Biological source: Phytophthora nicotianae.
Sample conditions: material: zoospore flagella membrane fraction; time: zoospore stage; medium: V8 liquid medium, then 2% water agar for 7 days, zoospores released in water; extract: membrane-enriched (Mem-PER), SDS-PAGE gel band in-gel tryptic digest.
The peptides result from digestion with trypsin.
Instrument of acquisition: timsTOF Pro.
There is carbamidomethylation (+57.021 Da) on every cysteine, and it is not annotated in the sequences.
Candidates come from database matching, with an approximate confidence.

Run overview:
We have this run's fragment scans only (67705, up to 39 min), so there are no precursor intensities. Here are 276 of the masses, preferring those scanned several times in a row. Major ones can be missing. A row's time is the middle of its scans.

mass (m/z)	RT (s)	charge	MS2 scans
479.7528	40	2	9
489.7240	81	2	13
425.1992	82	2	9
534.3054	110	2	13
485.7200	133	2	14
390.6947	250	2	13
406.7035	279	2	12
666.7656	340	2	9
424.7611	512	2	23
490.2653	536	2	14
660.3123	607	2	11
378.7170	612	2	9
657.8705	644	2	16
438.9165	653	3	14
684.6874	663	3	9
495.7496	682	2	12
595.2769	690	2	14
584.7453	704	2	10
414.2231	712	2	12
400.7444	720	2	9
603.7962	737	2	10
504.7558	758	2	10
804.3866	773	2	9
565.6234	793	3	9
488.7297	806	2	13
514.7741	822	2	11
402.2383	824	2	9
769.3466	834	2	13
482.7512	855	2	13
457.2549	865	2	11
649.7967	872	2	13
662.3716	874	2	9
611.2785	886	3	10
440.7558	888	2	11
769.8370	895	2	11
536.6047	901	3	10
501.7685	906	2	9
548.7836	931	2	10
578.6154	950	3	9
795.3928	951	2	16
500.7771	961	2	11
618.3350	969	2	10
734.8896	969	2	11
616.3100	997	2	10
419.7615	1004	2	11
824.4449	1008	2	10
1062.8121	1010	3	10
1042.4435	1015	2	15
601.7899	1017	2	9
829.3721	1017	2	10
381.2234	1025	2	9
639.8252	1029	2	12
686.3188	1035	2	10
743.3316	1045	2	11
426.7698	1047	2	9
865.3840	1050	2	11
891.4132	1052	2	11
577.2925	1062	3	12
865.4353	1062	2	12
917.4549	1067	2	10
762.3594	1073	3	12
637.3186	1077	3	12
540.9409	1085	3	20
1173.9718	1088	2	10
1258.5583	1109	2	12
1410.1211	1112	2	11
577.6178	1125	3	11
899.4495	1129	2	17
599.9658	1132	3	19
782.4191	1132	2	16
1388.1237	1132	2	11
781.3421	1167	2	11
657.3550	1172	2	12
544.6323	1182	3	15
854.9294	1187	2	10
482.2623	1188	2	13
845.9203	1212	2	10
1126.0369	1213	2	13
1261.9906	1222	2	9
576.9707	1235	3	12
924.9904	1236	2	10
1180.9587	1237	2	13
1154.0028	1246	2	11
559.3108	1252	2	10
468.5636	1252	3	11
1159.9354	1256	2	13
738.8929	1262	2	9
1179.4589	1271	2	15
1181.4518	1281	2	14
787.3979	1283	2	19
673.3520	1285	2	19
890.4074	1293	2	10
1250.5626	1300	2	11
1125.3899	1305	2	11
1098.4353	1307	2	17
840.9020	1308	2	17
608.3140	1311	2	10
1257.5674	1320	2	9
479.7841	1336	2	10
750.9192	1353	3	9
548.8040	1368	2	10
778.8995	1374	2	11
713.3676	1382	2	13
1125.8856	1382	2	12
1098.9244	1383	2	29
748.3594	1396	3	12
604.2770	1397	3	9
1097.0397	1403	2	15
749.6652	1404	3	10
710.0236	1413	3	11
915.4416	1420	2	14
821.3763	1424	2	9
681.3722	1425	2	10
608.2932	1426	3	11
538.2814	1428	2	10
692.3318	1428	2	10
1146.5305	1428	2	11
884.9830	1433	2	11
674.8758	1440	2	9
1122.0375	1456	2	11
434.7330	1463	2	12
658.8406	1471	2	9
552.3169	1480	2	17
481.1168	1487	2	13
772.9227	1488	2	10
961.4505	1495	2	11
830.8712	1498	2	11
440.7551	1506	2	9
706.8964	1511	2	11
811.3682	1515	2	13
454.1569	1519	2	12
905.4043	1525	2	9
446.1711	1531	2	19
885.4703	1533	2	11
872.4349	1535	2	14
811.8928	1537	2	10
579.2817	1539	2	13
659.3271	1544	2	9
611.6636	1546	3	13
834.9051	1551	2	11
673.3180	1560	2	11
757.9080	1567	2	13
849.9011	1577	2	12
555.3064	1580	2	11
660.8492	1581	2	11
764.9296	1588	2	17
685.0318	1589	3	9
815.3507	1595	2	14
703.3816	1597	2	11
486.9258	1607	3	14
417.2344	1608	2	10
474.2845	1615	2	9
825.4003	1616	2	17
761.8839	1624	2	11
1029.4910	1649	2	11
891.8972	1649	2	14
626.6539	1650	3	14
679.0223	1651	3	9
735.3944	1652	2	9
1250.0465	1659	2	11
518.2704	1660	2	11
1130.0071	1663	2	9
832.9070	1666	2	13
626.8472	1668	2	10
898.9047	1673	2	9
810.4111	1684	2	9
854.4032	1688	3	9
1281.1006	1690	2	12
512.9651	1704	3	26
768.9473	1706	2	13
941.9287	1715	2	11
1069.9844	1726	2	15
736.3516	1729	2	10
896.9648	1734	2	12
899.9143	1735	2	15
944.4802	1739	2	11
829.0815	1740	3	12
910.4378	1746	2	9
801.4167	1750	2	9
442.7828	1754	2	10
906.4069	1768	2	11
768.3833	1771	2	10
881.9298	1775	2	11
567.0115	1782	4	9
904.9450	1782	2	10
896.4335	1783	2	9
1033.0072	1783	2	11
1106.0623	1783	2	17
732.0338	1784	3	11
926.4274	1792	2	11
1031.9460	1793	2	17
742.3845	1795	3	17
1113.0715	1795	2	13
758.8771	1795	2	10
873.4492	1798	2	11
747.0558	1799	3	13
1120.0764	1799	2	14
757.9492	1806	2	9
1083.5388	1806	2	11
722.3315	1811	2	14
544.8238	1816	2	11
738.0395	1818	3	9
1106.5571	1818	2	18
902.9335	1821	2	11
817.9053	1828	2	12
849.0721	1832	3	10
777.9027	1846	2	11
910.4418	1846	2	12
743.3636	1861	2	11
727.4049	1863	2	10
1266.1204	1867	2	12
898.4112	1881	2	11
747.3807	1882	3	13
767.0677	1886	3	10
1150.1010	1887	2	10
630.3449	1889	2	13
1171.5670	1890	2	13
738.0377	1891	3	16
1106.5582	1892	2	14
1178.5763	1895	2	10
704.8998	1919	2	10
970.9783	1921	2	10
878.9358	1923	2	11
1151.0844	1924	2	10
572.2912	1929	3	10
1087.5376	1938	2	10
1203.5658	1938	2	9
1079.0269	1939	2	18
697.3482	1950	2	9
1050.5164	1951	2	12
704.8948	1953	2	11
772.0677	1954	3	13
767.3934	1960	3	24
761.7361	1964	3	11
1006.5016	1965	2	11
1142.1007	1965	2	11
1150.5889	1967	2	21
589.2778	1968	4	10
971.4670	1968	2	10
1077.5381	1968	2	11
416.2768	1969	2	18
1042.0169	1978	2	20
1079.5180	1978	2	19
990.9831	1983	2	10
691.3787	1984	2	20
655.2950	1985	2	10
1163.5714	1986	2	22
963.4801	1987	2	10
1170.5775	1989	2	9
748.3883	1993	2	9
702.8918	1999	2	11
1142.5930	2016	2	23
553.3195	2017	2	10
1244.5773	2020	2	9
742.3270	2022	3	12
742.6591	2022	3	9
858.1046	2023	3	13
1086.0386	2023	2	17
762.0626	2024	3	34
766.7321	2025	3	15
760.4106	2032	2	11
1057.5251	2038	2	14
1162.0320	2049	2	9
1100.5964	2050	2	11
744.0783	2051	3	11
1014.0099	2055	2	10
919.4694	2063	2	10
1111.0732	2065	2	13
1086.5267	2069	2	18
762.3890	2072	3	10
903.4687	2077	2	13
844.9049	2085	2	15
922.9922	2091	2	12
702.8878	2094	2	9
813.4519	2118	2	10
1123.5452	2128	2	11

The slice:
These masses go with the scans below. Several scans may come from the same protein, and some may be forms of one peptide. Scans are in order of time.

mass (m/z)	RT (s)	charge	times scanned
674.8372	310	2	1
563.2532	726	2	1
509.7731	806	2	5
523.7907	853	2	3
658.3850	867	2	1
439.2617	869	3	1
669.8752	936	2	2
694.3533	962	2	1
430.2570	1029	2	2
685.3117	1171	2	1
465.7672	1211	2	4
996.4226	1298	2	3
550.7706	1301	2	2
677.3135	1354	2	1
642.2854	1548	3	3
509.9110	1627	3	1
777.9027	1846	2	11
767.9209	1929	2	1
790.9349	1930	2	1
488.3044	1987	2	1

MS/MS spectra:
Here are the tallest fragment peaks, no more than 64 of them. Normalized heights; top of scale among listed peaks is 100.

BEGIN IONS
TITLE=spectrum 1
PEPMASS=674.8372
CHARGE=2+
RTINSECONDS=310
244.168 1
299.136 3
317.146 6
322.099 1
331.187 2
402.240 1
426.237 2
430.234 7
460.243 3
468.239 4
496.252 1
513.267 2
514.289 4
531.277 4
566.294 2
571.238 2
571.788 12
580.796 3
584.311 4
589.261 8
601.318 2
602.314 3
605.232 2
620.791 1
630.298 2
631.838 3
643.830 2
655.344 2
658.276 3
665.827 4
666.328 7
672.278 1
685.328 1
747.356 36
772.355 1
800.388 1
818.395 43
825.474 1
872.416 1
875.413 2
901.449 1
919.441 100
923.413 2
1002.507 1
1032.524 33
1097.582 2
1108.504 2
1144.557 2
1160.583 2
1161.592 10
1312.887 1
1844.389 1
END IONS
Proposed sequence: STQITAASEESPK, high, 99%
Assigned peaks:
244.168 → y2
299.136 → b3-H2O
317.146 → b3
402.240 → a4
430.234 → b4
460.243 → y4
513.267 → b5-H2O
531.277 → b5
571.788 → y11-H2O 2+
580.796 → y11 2+
584.311 → b6-H2O
602.314 → b6
655.344 → b7-H2O
665.827 → precursor-H2O 2+
666.328 → precursor-NH3 2+
747.356 → y7
800.388 → y8-H2O
818.395 → y8
872.416 → b9-NH3
919.441 → y9
1032.524 → y10
1160.583 → y11

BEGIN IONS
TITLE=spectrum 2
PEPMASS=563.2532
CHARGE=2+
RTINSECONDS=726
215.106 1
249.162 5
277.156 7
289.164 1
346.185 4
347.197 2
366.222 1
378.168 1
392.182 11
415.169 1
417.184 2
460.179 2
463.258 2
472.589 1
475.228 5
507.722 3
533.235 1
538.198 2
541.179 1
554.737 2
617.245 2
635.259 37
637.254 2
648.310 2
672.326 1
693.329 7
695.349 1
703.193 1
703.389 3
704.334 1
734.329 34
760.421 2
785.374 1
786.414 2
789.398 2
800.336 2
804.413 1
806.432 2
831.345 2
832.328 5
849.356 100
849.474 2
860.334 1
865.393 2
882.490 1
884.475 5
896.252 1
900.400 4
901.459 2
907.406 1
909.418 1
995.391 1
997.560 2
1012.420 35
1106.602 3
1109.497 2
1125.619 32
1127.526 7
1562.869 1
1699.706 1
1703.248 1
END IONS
Proposed sequence: LYDVCEGNR, high, 99%
Assigned peaks:
249.162 → a2
277.156 → b2
289.164 → y2
346.185 → y3
378.168 → internal YDV
392.182 → b3
475.228 → y4
538.198 → internal YDVC
554.737 → precursor-NH3 2+
617.245 → y5-H2O
635.259 → y5
734.329 → y6
831.345 → y7-H2O
832.328 → y7-NH3
849.356 → y7
995.391 → y8-NH3
1012.420 → y8

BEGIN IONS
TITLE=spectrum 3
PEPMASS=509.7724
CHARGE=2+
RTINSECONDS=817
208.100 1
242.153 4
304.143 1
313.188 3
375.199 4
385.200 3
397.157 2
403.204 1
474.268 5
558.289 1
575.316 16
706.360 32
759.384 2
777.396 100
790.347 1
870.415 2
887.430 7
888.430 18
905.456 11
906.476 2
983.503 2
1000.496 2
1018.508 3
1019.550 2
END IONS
Proposed sequence: LQAMTVAER, high, 99%
Assigned peaks:
242.153 → b2
313.188 → b3
375.199 → y3
403.204 → internal AMTV
474.268 → y4
558.289 → y5-NH3
575.316 → y5
706.360 → y6
759.384 → y7-H2O
777.396 → y7
888.430 → y8-NH3
905.456 → y8

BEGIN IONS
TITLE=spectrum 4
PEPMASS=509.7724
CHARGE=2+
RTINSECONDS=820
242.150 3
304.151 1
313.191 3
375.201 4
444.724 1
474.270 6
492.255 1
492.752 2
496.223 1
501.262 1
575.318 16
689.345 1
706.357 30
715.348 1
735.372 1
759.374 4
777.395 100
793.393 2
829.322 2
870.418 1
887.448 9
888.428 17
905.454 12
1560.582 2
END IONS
Same precursor as scan 3 and at about the same time. The peaks in common include that scan's b2, b3, y3, y4, y5, y6, y7 and y8.
Proposed sequence: LQAMTVAER, high, 99%
Assigned peaks:
242.150 → b2
313.191 → b3
375.201 → y3
474.270 → y4
501.262 → precursor-NH3 2+
575.318 → y5
706.357 → y6
777.395 → y7
887.448 → y8-H2O
888.428 → y8-NH3
905.454 → y8

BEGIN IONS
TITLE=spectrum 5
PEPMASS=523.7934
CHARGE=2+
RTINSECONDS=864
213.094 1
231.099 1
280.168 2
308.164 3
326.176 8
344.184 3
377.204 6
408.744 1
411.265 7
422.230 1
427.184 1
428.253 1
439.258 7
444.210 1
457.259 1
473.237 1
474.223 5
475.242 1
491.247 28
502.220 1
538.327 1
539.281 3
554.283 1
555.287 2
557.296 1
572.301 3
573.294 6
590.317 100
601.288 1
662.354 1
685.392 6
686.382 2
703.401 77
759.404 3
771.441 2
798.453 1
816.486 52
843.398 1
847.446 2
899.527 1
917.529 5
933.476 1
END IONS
Proposed sequence: ETLIVNTEK, high, 99%
Assigned peaks:
231.099 → b2
326.176 → b3-H2O
344.184 → b3
377.204 → y3
408.744 → y7 2+
428.253 → internal IVNT
439.258 → b4-H2O
444.210 → internal VNTE
473.237 → y4-H2O
474.223 → y4-NH3
491.247 → y4
538.327 → b5-H2O
572.301 → y5-H2O
573.294 → y5-NH3
590.317 → y5
685.392 → y6-H2O
686.382 → y6-NH3
703.401 → y6
816.486 → y7
899.527 → y8-H2O
917.529 → y8

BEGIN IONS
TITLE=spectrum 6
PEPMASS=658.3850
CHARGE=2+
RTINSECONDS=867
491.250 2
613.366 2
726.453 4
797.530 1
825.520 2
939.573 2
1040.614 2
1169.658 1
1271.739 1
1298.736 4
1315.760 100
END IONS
Proposed sequence: LRETLIVNTEK, fairly high, 90%
Assigned peaks:
491.250 → y4
613.366 → b5
726.453 → b6
797.530 → a7
825.520 → b7
939.573 → b8
1040.614 → b9
1169.658 → b10
1315.760 → precursor

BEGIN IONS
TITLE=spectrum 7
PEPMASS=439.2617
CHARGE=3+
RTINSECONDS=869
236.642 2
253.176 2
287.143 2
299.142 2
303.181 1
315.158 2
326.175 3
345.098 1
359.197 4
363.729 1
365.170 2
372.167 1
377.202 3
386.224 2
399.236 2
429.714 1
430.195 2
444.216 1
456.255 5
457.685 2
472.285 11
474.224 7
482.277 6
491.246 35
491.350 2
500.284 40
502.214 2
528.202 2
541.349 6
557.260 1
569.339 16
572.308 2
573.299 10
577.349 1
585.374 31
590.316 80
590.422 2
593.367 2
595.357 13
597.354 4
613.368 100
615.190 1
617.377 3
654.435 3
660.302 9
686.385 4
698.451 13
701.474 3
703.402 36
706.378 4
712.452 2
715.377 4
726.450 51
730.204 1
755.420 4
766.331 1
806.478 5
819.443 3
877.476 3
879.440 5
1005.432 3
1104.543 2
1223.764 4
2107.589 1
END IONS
Same neutral mass as scan 6, at another charge and at about the same time. Shared peaks include that scan's b5, b6 and y4.
Proposed sequence: LRETLIVNTEK, high, 99%
Assigned peaks:
359.197 → y3-H2O
363.729 → b6 2+
377.202 → y3
399.236 → b3
472.285 → a4
474.224 → y4-NH3
482.277 → b4-H2O
491.246 → y4
500.284 → b4
572.308 → y5-H2O
585.374 → a5
590.316 → y5
595.357 → b5-H2O
613.368 → b5
703.402 → y6
726.450 → b6

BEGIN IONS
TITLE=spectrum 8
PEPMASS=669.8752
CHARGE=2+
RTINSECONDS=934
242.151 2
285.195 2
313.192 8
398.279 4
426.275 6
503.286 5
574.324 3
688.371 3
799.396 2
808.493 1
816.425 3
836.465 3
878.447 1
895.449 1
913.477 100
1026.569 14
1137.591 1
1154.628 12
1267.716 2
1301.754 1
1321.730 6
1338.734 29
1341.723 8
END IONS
Proposed sequence: AIGALPQNAPSTAK, high, 99%
Assigned peaks:
242.151 → b3
285.195 → a4
313.192 → b4
398.279 → a5
426.275 → b5
503.286 → y5
574.324 → y6
688.371 → y7
799.396 → y8-NH3
816.425 → y8
836.465 → b9
913.477 → y9
1026.569 → y10
1137.591 → y12-NH3
1154.628 → y12
1267.716 → y13

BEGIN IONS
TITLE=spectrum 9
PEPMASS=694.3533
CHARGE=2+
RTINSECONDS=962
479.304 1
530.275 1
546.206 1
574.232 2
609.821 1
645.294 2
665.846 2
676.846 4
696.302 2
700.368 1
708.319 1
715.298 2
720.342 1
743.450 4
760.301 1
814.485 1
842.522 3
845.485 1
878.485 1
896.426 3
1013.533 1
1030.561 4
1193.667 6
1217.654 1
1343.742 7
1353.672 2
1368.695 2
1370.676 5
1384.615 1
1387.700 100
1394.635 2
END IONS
Proposed sequence: GHYSEADAAVLVR, fairly high, 90%
Assigned peaks:
574.232 → b5
665.846 → y12 2+
743.450 → y7
760.301 → b7
814.485 → y8
1013.533 → y10-NH3
1030.561 → y10

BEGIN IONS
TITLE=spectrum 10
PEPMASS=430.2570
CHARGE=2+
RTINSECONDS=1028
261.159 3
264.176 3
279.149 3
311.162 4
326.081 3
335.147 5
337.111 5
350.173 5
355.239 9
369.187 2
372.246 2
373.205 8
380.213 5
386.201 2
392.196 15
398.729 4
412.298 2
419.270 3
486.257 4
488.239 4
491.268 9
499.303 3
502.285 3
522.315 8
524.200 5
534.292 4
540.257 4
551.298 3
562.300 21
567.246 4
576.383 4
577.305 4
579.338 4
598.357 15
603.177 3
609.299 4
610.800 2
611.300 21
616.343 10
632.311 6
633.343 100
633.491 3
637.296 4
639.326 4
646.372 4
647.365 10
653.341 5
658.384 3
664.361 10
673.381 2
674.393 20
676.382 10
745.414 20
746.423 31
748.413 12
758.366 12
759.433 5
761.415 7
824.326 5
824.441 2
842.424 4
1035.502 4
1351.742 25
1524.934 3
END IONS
Proposed sequence: LLAAVMNK, high, 99%
Assigned peaks:
261.159 → y2
392.196 → y3
491.268 → y4
562.300 → y5
633.343 → y6
746.423 → y7

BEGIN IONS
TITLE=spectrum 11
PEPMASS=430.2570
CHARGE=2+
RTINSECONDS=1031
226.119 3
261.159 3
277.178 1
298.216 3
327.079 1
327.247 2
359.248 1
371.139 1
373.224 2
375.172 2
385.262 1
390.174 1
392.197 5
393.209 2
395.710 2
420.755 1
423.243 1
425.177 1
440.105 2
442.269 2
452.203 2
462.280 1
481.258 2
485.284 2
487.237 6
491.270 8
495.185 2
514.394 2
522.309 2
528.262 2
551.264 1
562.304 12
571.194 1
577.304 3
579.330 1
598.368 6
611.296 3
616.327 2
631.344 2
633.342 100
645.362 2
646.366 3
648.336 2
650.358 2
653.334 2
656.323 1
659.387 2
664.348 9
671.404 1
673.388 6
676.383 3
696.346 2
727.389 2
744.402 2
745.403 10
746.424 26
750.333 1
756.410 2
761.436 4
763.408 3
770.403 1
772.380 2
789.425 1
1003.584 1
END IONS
The same precursor as scan 10 and at about the same time. Recurring here: that scan's y2, y3, y4, y5, y6 and y7.
Proposed sequence: LLAAVMNK, high, 99%
Assigned peaks:
261.159 → y2
298.216 → b3
375.172 → y3-NH3
392.197 → y3
491.270 → y4
562.304 → y5
633.342 → y6
746.424 → y7

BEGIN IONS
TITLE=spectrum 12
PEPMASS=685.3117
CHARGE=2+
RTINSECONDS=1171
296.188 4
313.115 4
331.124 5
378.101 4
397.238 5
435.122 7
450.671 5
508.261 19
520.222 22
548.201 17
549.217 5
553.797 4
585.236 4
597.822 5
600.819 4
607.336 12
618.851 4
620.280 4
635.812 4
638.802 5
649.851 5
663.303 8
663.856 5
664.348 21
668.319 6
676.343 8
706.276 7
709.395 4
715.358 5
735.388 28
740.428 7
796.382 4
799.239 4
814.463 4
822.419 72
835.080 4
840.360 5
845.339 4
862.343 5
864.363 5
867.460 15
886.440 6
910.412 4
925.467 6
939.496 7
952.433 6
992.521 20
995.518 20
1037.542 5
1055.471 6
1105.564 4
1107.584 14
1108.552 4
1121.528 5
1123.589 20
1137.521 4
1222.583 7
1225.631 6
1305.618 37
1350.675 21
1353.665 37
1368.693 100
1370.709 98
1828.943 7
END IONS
Proposed sequence: M[Oxidation]DDGLSAGVMTTR, high, 99%
Assigned peaks:
378.101 → b3
435.122 → b4
508.261 → y4
548.201 → b5
607.336 → y5
664.348 → y6
706.276 → b7
735.388 → y7
822.419 → y8
992.521 → y10
1222.583 → y12

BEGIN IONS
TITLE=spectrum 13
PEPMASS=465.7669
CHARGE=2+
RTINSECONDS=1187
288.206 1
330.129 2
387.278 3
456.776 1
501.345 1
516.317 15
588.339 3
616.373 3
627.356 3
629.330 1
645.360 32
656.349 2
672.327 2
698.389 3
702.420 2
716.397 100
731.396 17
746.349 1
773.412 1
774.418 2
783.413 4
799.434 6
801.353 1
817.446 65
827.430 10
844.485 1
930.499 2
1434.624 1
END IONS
Proposed sequence: LTAEEVLR, high, 99%
Assigned peaks:
288.206 → y2
330.129 → internal AEE
387.278 → y3
516.317 → y4
627.356 → y5-H2O
645.360 → y5
698.389 → y6-H2O
716.397 → y6
799.434 → y7-H2O
817.446 → y7

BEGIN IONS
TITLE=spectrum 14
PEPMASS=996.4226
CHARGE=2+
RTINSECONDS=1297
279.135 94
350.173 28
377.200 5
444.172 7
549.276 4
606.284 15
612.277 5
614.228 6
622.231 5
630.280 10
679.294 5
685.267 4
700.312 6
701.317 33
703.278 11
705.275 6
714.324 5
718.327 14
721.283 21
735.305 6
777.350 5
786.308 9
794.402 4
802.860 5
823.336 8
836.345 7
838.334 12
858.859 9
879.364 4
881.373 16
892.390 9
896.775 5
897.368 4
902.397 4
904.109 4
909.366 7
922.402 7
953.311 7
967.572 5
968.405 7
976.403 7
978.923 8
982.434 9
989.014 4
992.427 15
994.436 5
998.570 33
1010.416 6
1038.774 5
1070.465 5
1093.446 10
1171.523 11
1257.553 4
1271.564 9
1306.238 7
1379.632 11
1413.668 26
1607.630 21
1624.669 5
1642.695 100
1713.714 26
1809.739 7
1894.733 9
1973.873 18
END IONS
Proposed sequence: none found

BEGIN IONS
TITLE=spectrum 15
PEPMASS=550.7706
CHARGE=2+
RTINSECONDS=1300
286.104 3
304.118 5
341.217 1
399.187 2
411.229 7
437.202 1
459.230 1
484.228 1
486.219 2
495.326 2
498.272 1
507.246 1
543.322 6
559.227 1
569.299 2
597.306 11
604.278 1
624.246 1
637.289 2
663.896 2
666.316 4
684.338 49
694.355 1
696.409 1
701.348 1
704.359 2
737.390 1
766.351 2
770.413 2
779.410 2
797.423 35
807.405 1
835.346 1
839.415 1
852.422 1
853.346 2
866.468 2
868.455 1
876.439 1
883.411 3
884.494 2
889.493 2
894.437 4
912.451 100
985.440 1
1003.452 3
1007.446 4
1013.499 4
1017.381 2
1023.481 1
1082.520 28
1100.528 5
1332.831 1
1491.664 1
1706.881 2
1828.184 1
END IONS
Proposed sequence: STDLSWYTK, high, 99%
Assigned peaks:
286.104 → b3-H2O
304.118 → b3
399.187 → b4-H2O
411.229 → y3
486.219 → b5-H2O
597.306 → y4
684.338 → y5
779.410 → y6-H2O
797.423 → y6
894.437 → y7-H2O
912.451 → y7
1013.499 → y8
1100.528 → precursor

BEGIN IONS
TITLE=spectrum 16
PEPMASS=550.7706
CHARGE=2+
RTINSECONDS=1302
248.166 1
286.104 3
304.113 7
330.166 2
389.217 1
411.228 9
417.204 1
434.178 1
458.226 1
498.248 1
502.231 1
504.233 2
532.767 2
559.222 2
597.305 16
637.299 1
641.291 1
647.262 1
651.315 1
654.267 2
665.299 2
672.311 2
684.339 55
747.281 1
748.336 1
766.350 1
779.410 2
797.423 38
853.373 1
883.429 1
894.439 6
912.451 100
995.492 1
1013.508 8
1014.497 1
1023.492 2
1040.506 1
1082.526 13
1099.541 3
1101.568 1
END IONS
The same precursor as scan 15 and at about the same time. Recurring here: that scan's b3, y3, y4, y5, y6, y7 and y8.
Proposed sequence: STDLSWYTK, high, 99%
Assigned peaks:
248.166 → y2
286.104 → b3-H2O
304.113 → b3
330.166 → internal TDL
411.228 → y3
417.204 → b4
498.248 → y8-H2O 2+
502.231 → internal DLSW
504.233 → b5
597.305 → y4
672.311 → b6-H2O
684.339 → y5
779.410 → y6-H2O
797.423 → y6
853.373 → b7
894.439 → y7-H2O
912.451 → y7
995.492 → y8-H2O
1013.508 → y8

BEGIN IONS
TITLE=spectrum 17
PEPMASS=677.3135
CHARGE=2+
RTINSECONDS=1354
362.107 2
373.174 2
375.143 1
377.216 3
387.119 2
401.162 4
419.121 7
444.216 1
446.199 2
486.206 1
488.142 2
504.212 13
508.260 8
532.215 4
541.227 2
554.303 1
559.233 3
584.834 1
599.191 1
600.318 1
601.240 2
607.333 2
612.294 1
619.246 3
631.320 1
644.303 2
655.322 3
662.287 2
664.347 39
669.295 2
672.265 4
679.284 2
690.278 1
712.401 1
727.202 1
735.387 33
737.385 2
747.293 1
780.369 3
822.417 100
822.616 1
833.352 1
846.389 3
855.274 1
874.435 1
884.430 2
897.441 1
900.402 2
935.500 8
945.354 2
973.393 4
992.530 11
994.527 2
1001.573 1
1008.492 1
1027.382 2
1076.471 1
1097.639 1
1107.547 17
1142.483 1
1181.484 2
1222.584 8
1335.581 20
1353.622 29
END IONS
Relative to scan 12, this peptide measures about 16.00 Da lighter. The peaks in common include scan 12's y4, y5, y6, y7, y8, y10 and y12. Moved by the same mass: scan 12's b3 to 362.107, b4 to 419.121, b5 to 532.215, b7 to 690.278.
Proposed sequence: MDDGLSAGVMTTR, high, 99%
Assigned peaks:
362.107 → b3
373.174 → internal DGLS
377.216 → y3
419.121 → b4
504.212 → a5
508.260 → y4
532.215 → b5
601.240 → b6-H2O
607.333 → y5
619.246 → b6
662.287 → a7
664.347 → y6
672.265 → b7-H2O
690.278 → b7
735.387 → y7
747.293 → b8
822.417 → y8
935.500 → y9
992.530 → y10
1107.547 → y11
1222.584 → y12
1353.622 → precursor

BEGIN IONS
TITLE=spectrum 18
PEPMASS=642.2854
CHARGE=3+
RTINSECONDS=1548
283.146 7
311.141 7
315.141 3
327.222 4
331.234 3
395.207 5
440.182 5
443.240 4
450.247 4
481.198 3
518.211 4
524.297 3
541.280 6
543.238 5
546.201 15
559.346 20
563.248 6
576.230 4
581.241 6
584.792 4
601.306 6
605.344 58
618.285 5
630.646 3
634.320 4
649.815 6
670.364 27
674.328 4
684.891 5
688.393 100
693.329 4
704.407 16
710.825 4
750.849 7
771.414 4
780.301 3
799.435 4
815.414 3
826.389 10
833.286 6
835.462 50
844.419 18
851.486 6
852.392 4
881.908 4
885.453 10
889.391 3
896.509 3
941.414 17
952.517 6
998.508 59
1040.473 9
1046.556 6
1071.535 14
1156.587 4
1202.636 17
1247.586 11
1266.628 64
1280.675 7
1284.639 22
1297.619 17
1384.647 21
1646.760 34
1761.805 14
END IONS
Proposed sequence: YDFDSPEWTNVSHEAK, medium, 75%
Assigned peaks:
670.364 → y6
885.453 → y8
1071.535 → y9
1297.619 → y11
1384.647 → y12
1646.760 → y14
1761.805 → y15

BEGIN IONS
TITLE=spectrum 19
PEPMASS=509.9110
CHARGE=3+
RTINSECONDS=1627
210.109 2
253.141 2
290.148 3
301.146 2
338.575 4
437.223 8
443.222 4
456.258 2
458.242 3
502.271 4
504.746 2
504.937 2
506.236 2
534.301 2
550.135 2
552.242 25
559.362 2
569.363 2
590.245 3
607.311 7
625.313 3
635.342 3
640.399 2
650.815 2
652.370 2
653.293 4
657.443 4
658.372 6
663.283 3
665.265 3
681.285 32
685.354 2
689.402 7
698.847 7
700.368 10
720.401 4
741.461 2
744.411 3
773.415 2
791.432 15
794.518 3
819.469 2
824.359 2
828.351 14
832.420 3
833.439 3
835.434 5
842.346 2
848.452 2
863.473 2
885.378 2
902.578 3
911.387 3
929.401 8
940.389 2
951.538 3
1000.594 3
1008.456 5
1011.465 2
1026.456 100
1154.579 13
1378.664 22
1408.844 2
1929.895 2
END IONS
Proposed sequence: MEIKPTFEDFDR, high, 99%
Assigned peaks:
210.109 → y3-H2O 2+
290.148 → y2
437.223 → y3
502.271 → b4
552.242 → y4
590.245 → internal PTFED
625.313 → y10-H2O 2+
663.283 → y5-H2O
681.285 → y5
698.847 → y11 2+
700.368 → b6
828.351 → y6
911.387 → y7-H2O
929.401 → y7
1008.456 → y8-H2O
1026.456 → y8
1378.664 → y11-H2O

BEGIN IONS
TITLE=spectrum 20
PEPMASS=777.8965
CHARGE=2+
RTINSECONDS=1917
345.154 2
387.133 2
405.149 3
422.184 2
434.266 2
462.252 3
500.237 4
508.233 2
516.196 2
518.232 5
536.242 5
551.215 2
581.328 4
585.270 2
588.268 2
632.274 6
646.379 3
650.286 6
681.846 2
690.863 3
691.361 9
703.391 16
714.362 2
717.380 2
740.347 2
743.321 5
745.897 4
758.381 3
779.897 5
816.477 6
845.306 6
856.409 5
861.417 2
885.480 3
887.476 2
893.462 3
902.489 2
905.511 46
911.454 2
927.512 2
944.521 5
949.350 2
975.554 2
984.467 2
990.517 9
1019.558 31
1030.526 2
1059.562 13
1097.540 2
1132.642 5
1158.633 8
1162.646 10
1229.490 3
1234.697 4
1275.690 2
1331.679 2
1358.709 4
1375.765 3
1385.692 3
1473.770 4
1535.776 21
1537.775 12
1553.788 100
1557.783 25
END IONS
Proposed sequence: SSM[Oxidation]TLNPNIFSSLK, fairly high, 90%
Assigned peaks:
405.149 → b4-H2O
434.266 → y4
518.232 → b5-H2O
536.242 → b5
581.328 → y5
632.274 → b6-H2O
650.286 → b6
690.863 → y12 2+
745.897 → precursor-CH4SO 2+
905.511 → y8
1019.558 → y9
1132.642 → y10

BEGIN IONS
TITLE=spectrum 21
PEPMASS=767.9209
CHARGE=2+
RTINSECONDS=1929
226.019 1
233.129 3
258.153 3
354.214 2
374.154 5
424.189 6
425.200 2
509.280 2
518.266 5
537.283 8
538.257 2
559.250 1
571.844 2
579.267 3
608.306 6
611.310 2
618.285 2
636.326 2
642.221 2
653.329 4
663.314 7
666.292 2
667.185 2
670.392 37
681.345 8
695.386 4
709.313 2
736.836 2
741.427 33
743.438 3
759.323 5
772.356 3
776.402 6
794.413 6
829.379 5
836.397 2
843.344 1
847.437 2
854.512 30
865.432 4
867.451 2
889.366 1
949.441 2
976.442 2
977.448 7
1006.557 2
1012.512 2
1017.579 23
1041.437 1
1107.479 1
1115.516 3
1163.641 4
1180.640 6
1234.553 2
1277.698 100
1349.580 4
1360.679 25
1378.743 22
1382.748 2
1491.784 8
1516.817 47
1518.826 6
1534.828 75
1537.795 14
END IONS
Proposed sequence: VGTPYYIAPEVLGR, high, 99%
Assigned peaks:
424.189 → internal PYY
518.266 → b5
663.314 → b6-H2O
670.392 → y6
741.427 → y7
776.402 → b7-H2O
794.413 → b7
847.437 → b8-H2O
854.512 → y8
1017.579 → y9
1180.640 → y10
1277.698 → y11
1378.743 → y12
1534.828 → precursor

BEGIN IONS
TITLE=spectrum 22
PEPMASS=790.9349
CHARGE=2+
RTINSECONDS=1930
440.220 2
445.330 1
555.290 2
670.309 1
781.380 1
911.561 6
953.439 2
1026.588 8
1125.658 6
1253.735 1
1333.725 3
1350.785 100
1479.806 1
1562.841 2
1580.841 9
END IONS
Proposed sequence: TEPQVDPEQLILAK, fairly high, 90%
Assigned peaks:
440.220 → internal PQVD
670.309 → b6
911.561 → y8
1026.588 → y9
1125.658 → y10
1479.806 → y13

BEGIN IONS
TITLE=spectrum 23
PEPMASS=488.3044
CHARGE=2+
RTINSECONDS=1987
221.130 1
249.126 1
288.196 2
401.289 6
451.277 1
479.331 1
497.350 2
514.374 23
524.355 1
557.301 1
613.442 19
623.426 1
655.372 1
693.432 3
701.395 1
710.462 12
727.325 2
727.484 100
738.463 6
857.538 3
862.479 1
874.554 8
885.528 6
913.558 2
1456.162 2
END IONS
Proposed sequence: TFNVLILR, very low, 35%; alternatively TFNVLLIR, very low, 30%; alternatively TFNVLLLR, very low, 30%
Assigned peaks for the first candidate:
221.130 → a2
249.126 → b2
401.289 → y3
497.350 → y4-NH3
514.374 → y4
613.442 → y5
710.462 → y6-NH3
727.484 → y6
874.554 → y7

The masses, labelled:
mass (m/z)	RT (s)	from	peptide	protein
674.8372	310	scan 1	STQITAASEESPK	Ubiquinone biosynthesis protein (W2NV26)
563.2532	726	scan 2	LYDVCEGNR	CAMK/CDPK protein kinase (W2I6Z9)
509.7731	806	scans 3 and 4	LQAMTVAER	Ubiquinone biosynthesis protein (W2NV26)
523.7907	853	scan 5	ETLIVNTEK	Ubiquinone biosynthesis protein (W2NV26)
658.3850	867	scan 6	LRETLIVNTEK	Ubiquinone biosynthesis protein (W2NV26)
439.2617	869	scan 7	LRETLIVNTEK	Ubiquinone biosynthesis protein (W2NV26)
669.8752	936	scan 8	AIGALPQNAPSTAK	Ubiquinone biosynthesis protein (W2NV26)
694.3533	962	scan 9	GHYSEADAAVLVR	CAMK/CDPK protein kinase (W2I6Z9)
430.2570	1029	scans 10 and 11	LLAAVMNK	EF-hand domain-containing protein (W2HW66)
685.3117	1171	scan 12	M[Oxidation]DDGLSAGVMTTR	CAMK/CDPK protein kinase (W2I6Z9)
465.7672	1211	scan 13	LTAEEVLR	CAMK/CDPK protein kinase (W2I6Z9)
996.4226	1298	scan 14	unlabelled	-
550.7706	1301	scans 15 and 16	STDLSWYTK	Ubiquinone biosynthesis protein (W2NV26)
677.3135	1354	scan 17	MDDGLSAGVMTTR	CAMK/CDPK protein kinase (W2I6Z9)
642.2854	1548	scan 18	YDFDSPEWTNVSHEAK (uncertain)	CAMK/CDPK protein kinase (W2I6Z9), if the peptide is right
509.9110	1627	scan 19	MEIKPTFEDFDR	EF-hand domain-containing protein (W2HW66)
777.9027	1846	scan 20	SSM[Oxidation]TLNPNIFSSLK	CAMK/CDPK protein kinase (W2I6Z9)
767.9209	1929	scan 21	VGTPYYIAPEVLGR	CAMK/CDPK protein kinase (W2I6Z9)
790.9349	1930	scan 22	TEPQVDPEQLILAK	Ubiquinone biosynthesis protein (W2NV26)
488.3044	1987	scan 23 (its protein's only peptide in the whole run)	TFNVLILR (I or L uncertain)	Uncharacterized protein (A0A0W8CHL9) (rests on one peptide)

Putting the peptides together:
- Scans 1, 3, 4, 5, 6, 7, 8, 15, 16 and 22: 7 peptides of Ubiquinone biosynthesis protein (L914_04020, W2NV26). These scans cover residues 51-77, 128-147, 171-184 and 201-209 of its 360 residues.
- Scans 2, 9, 12, 13, 17, 20 and 21: 6 peptides of CAMK/CDPK protein kinase (L915_17128, W2I6Z9). These scans cover residues 148-156, 178-190, 235-261, 333-340 and 351-364 of its 555 residues. Scan 18 may belong here too.
- Scans 10, 11 and 19: 2 peptides of EF-hand domain-containing protein (L916_20745, W2HW66). These scans cover residues 151-158 and 648-659 of its 959 residues.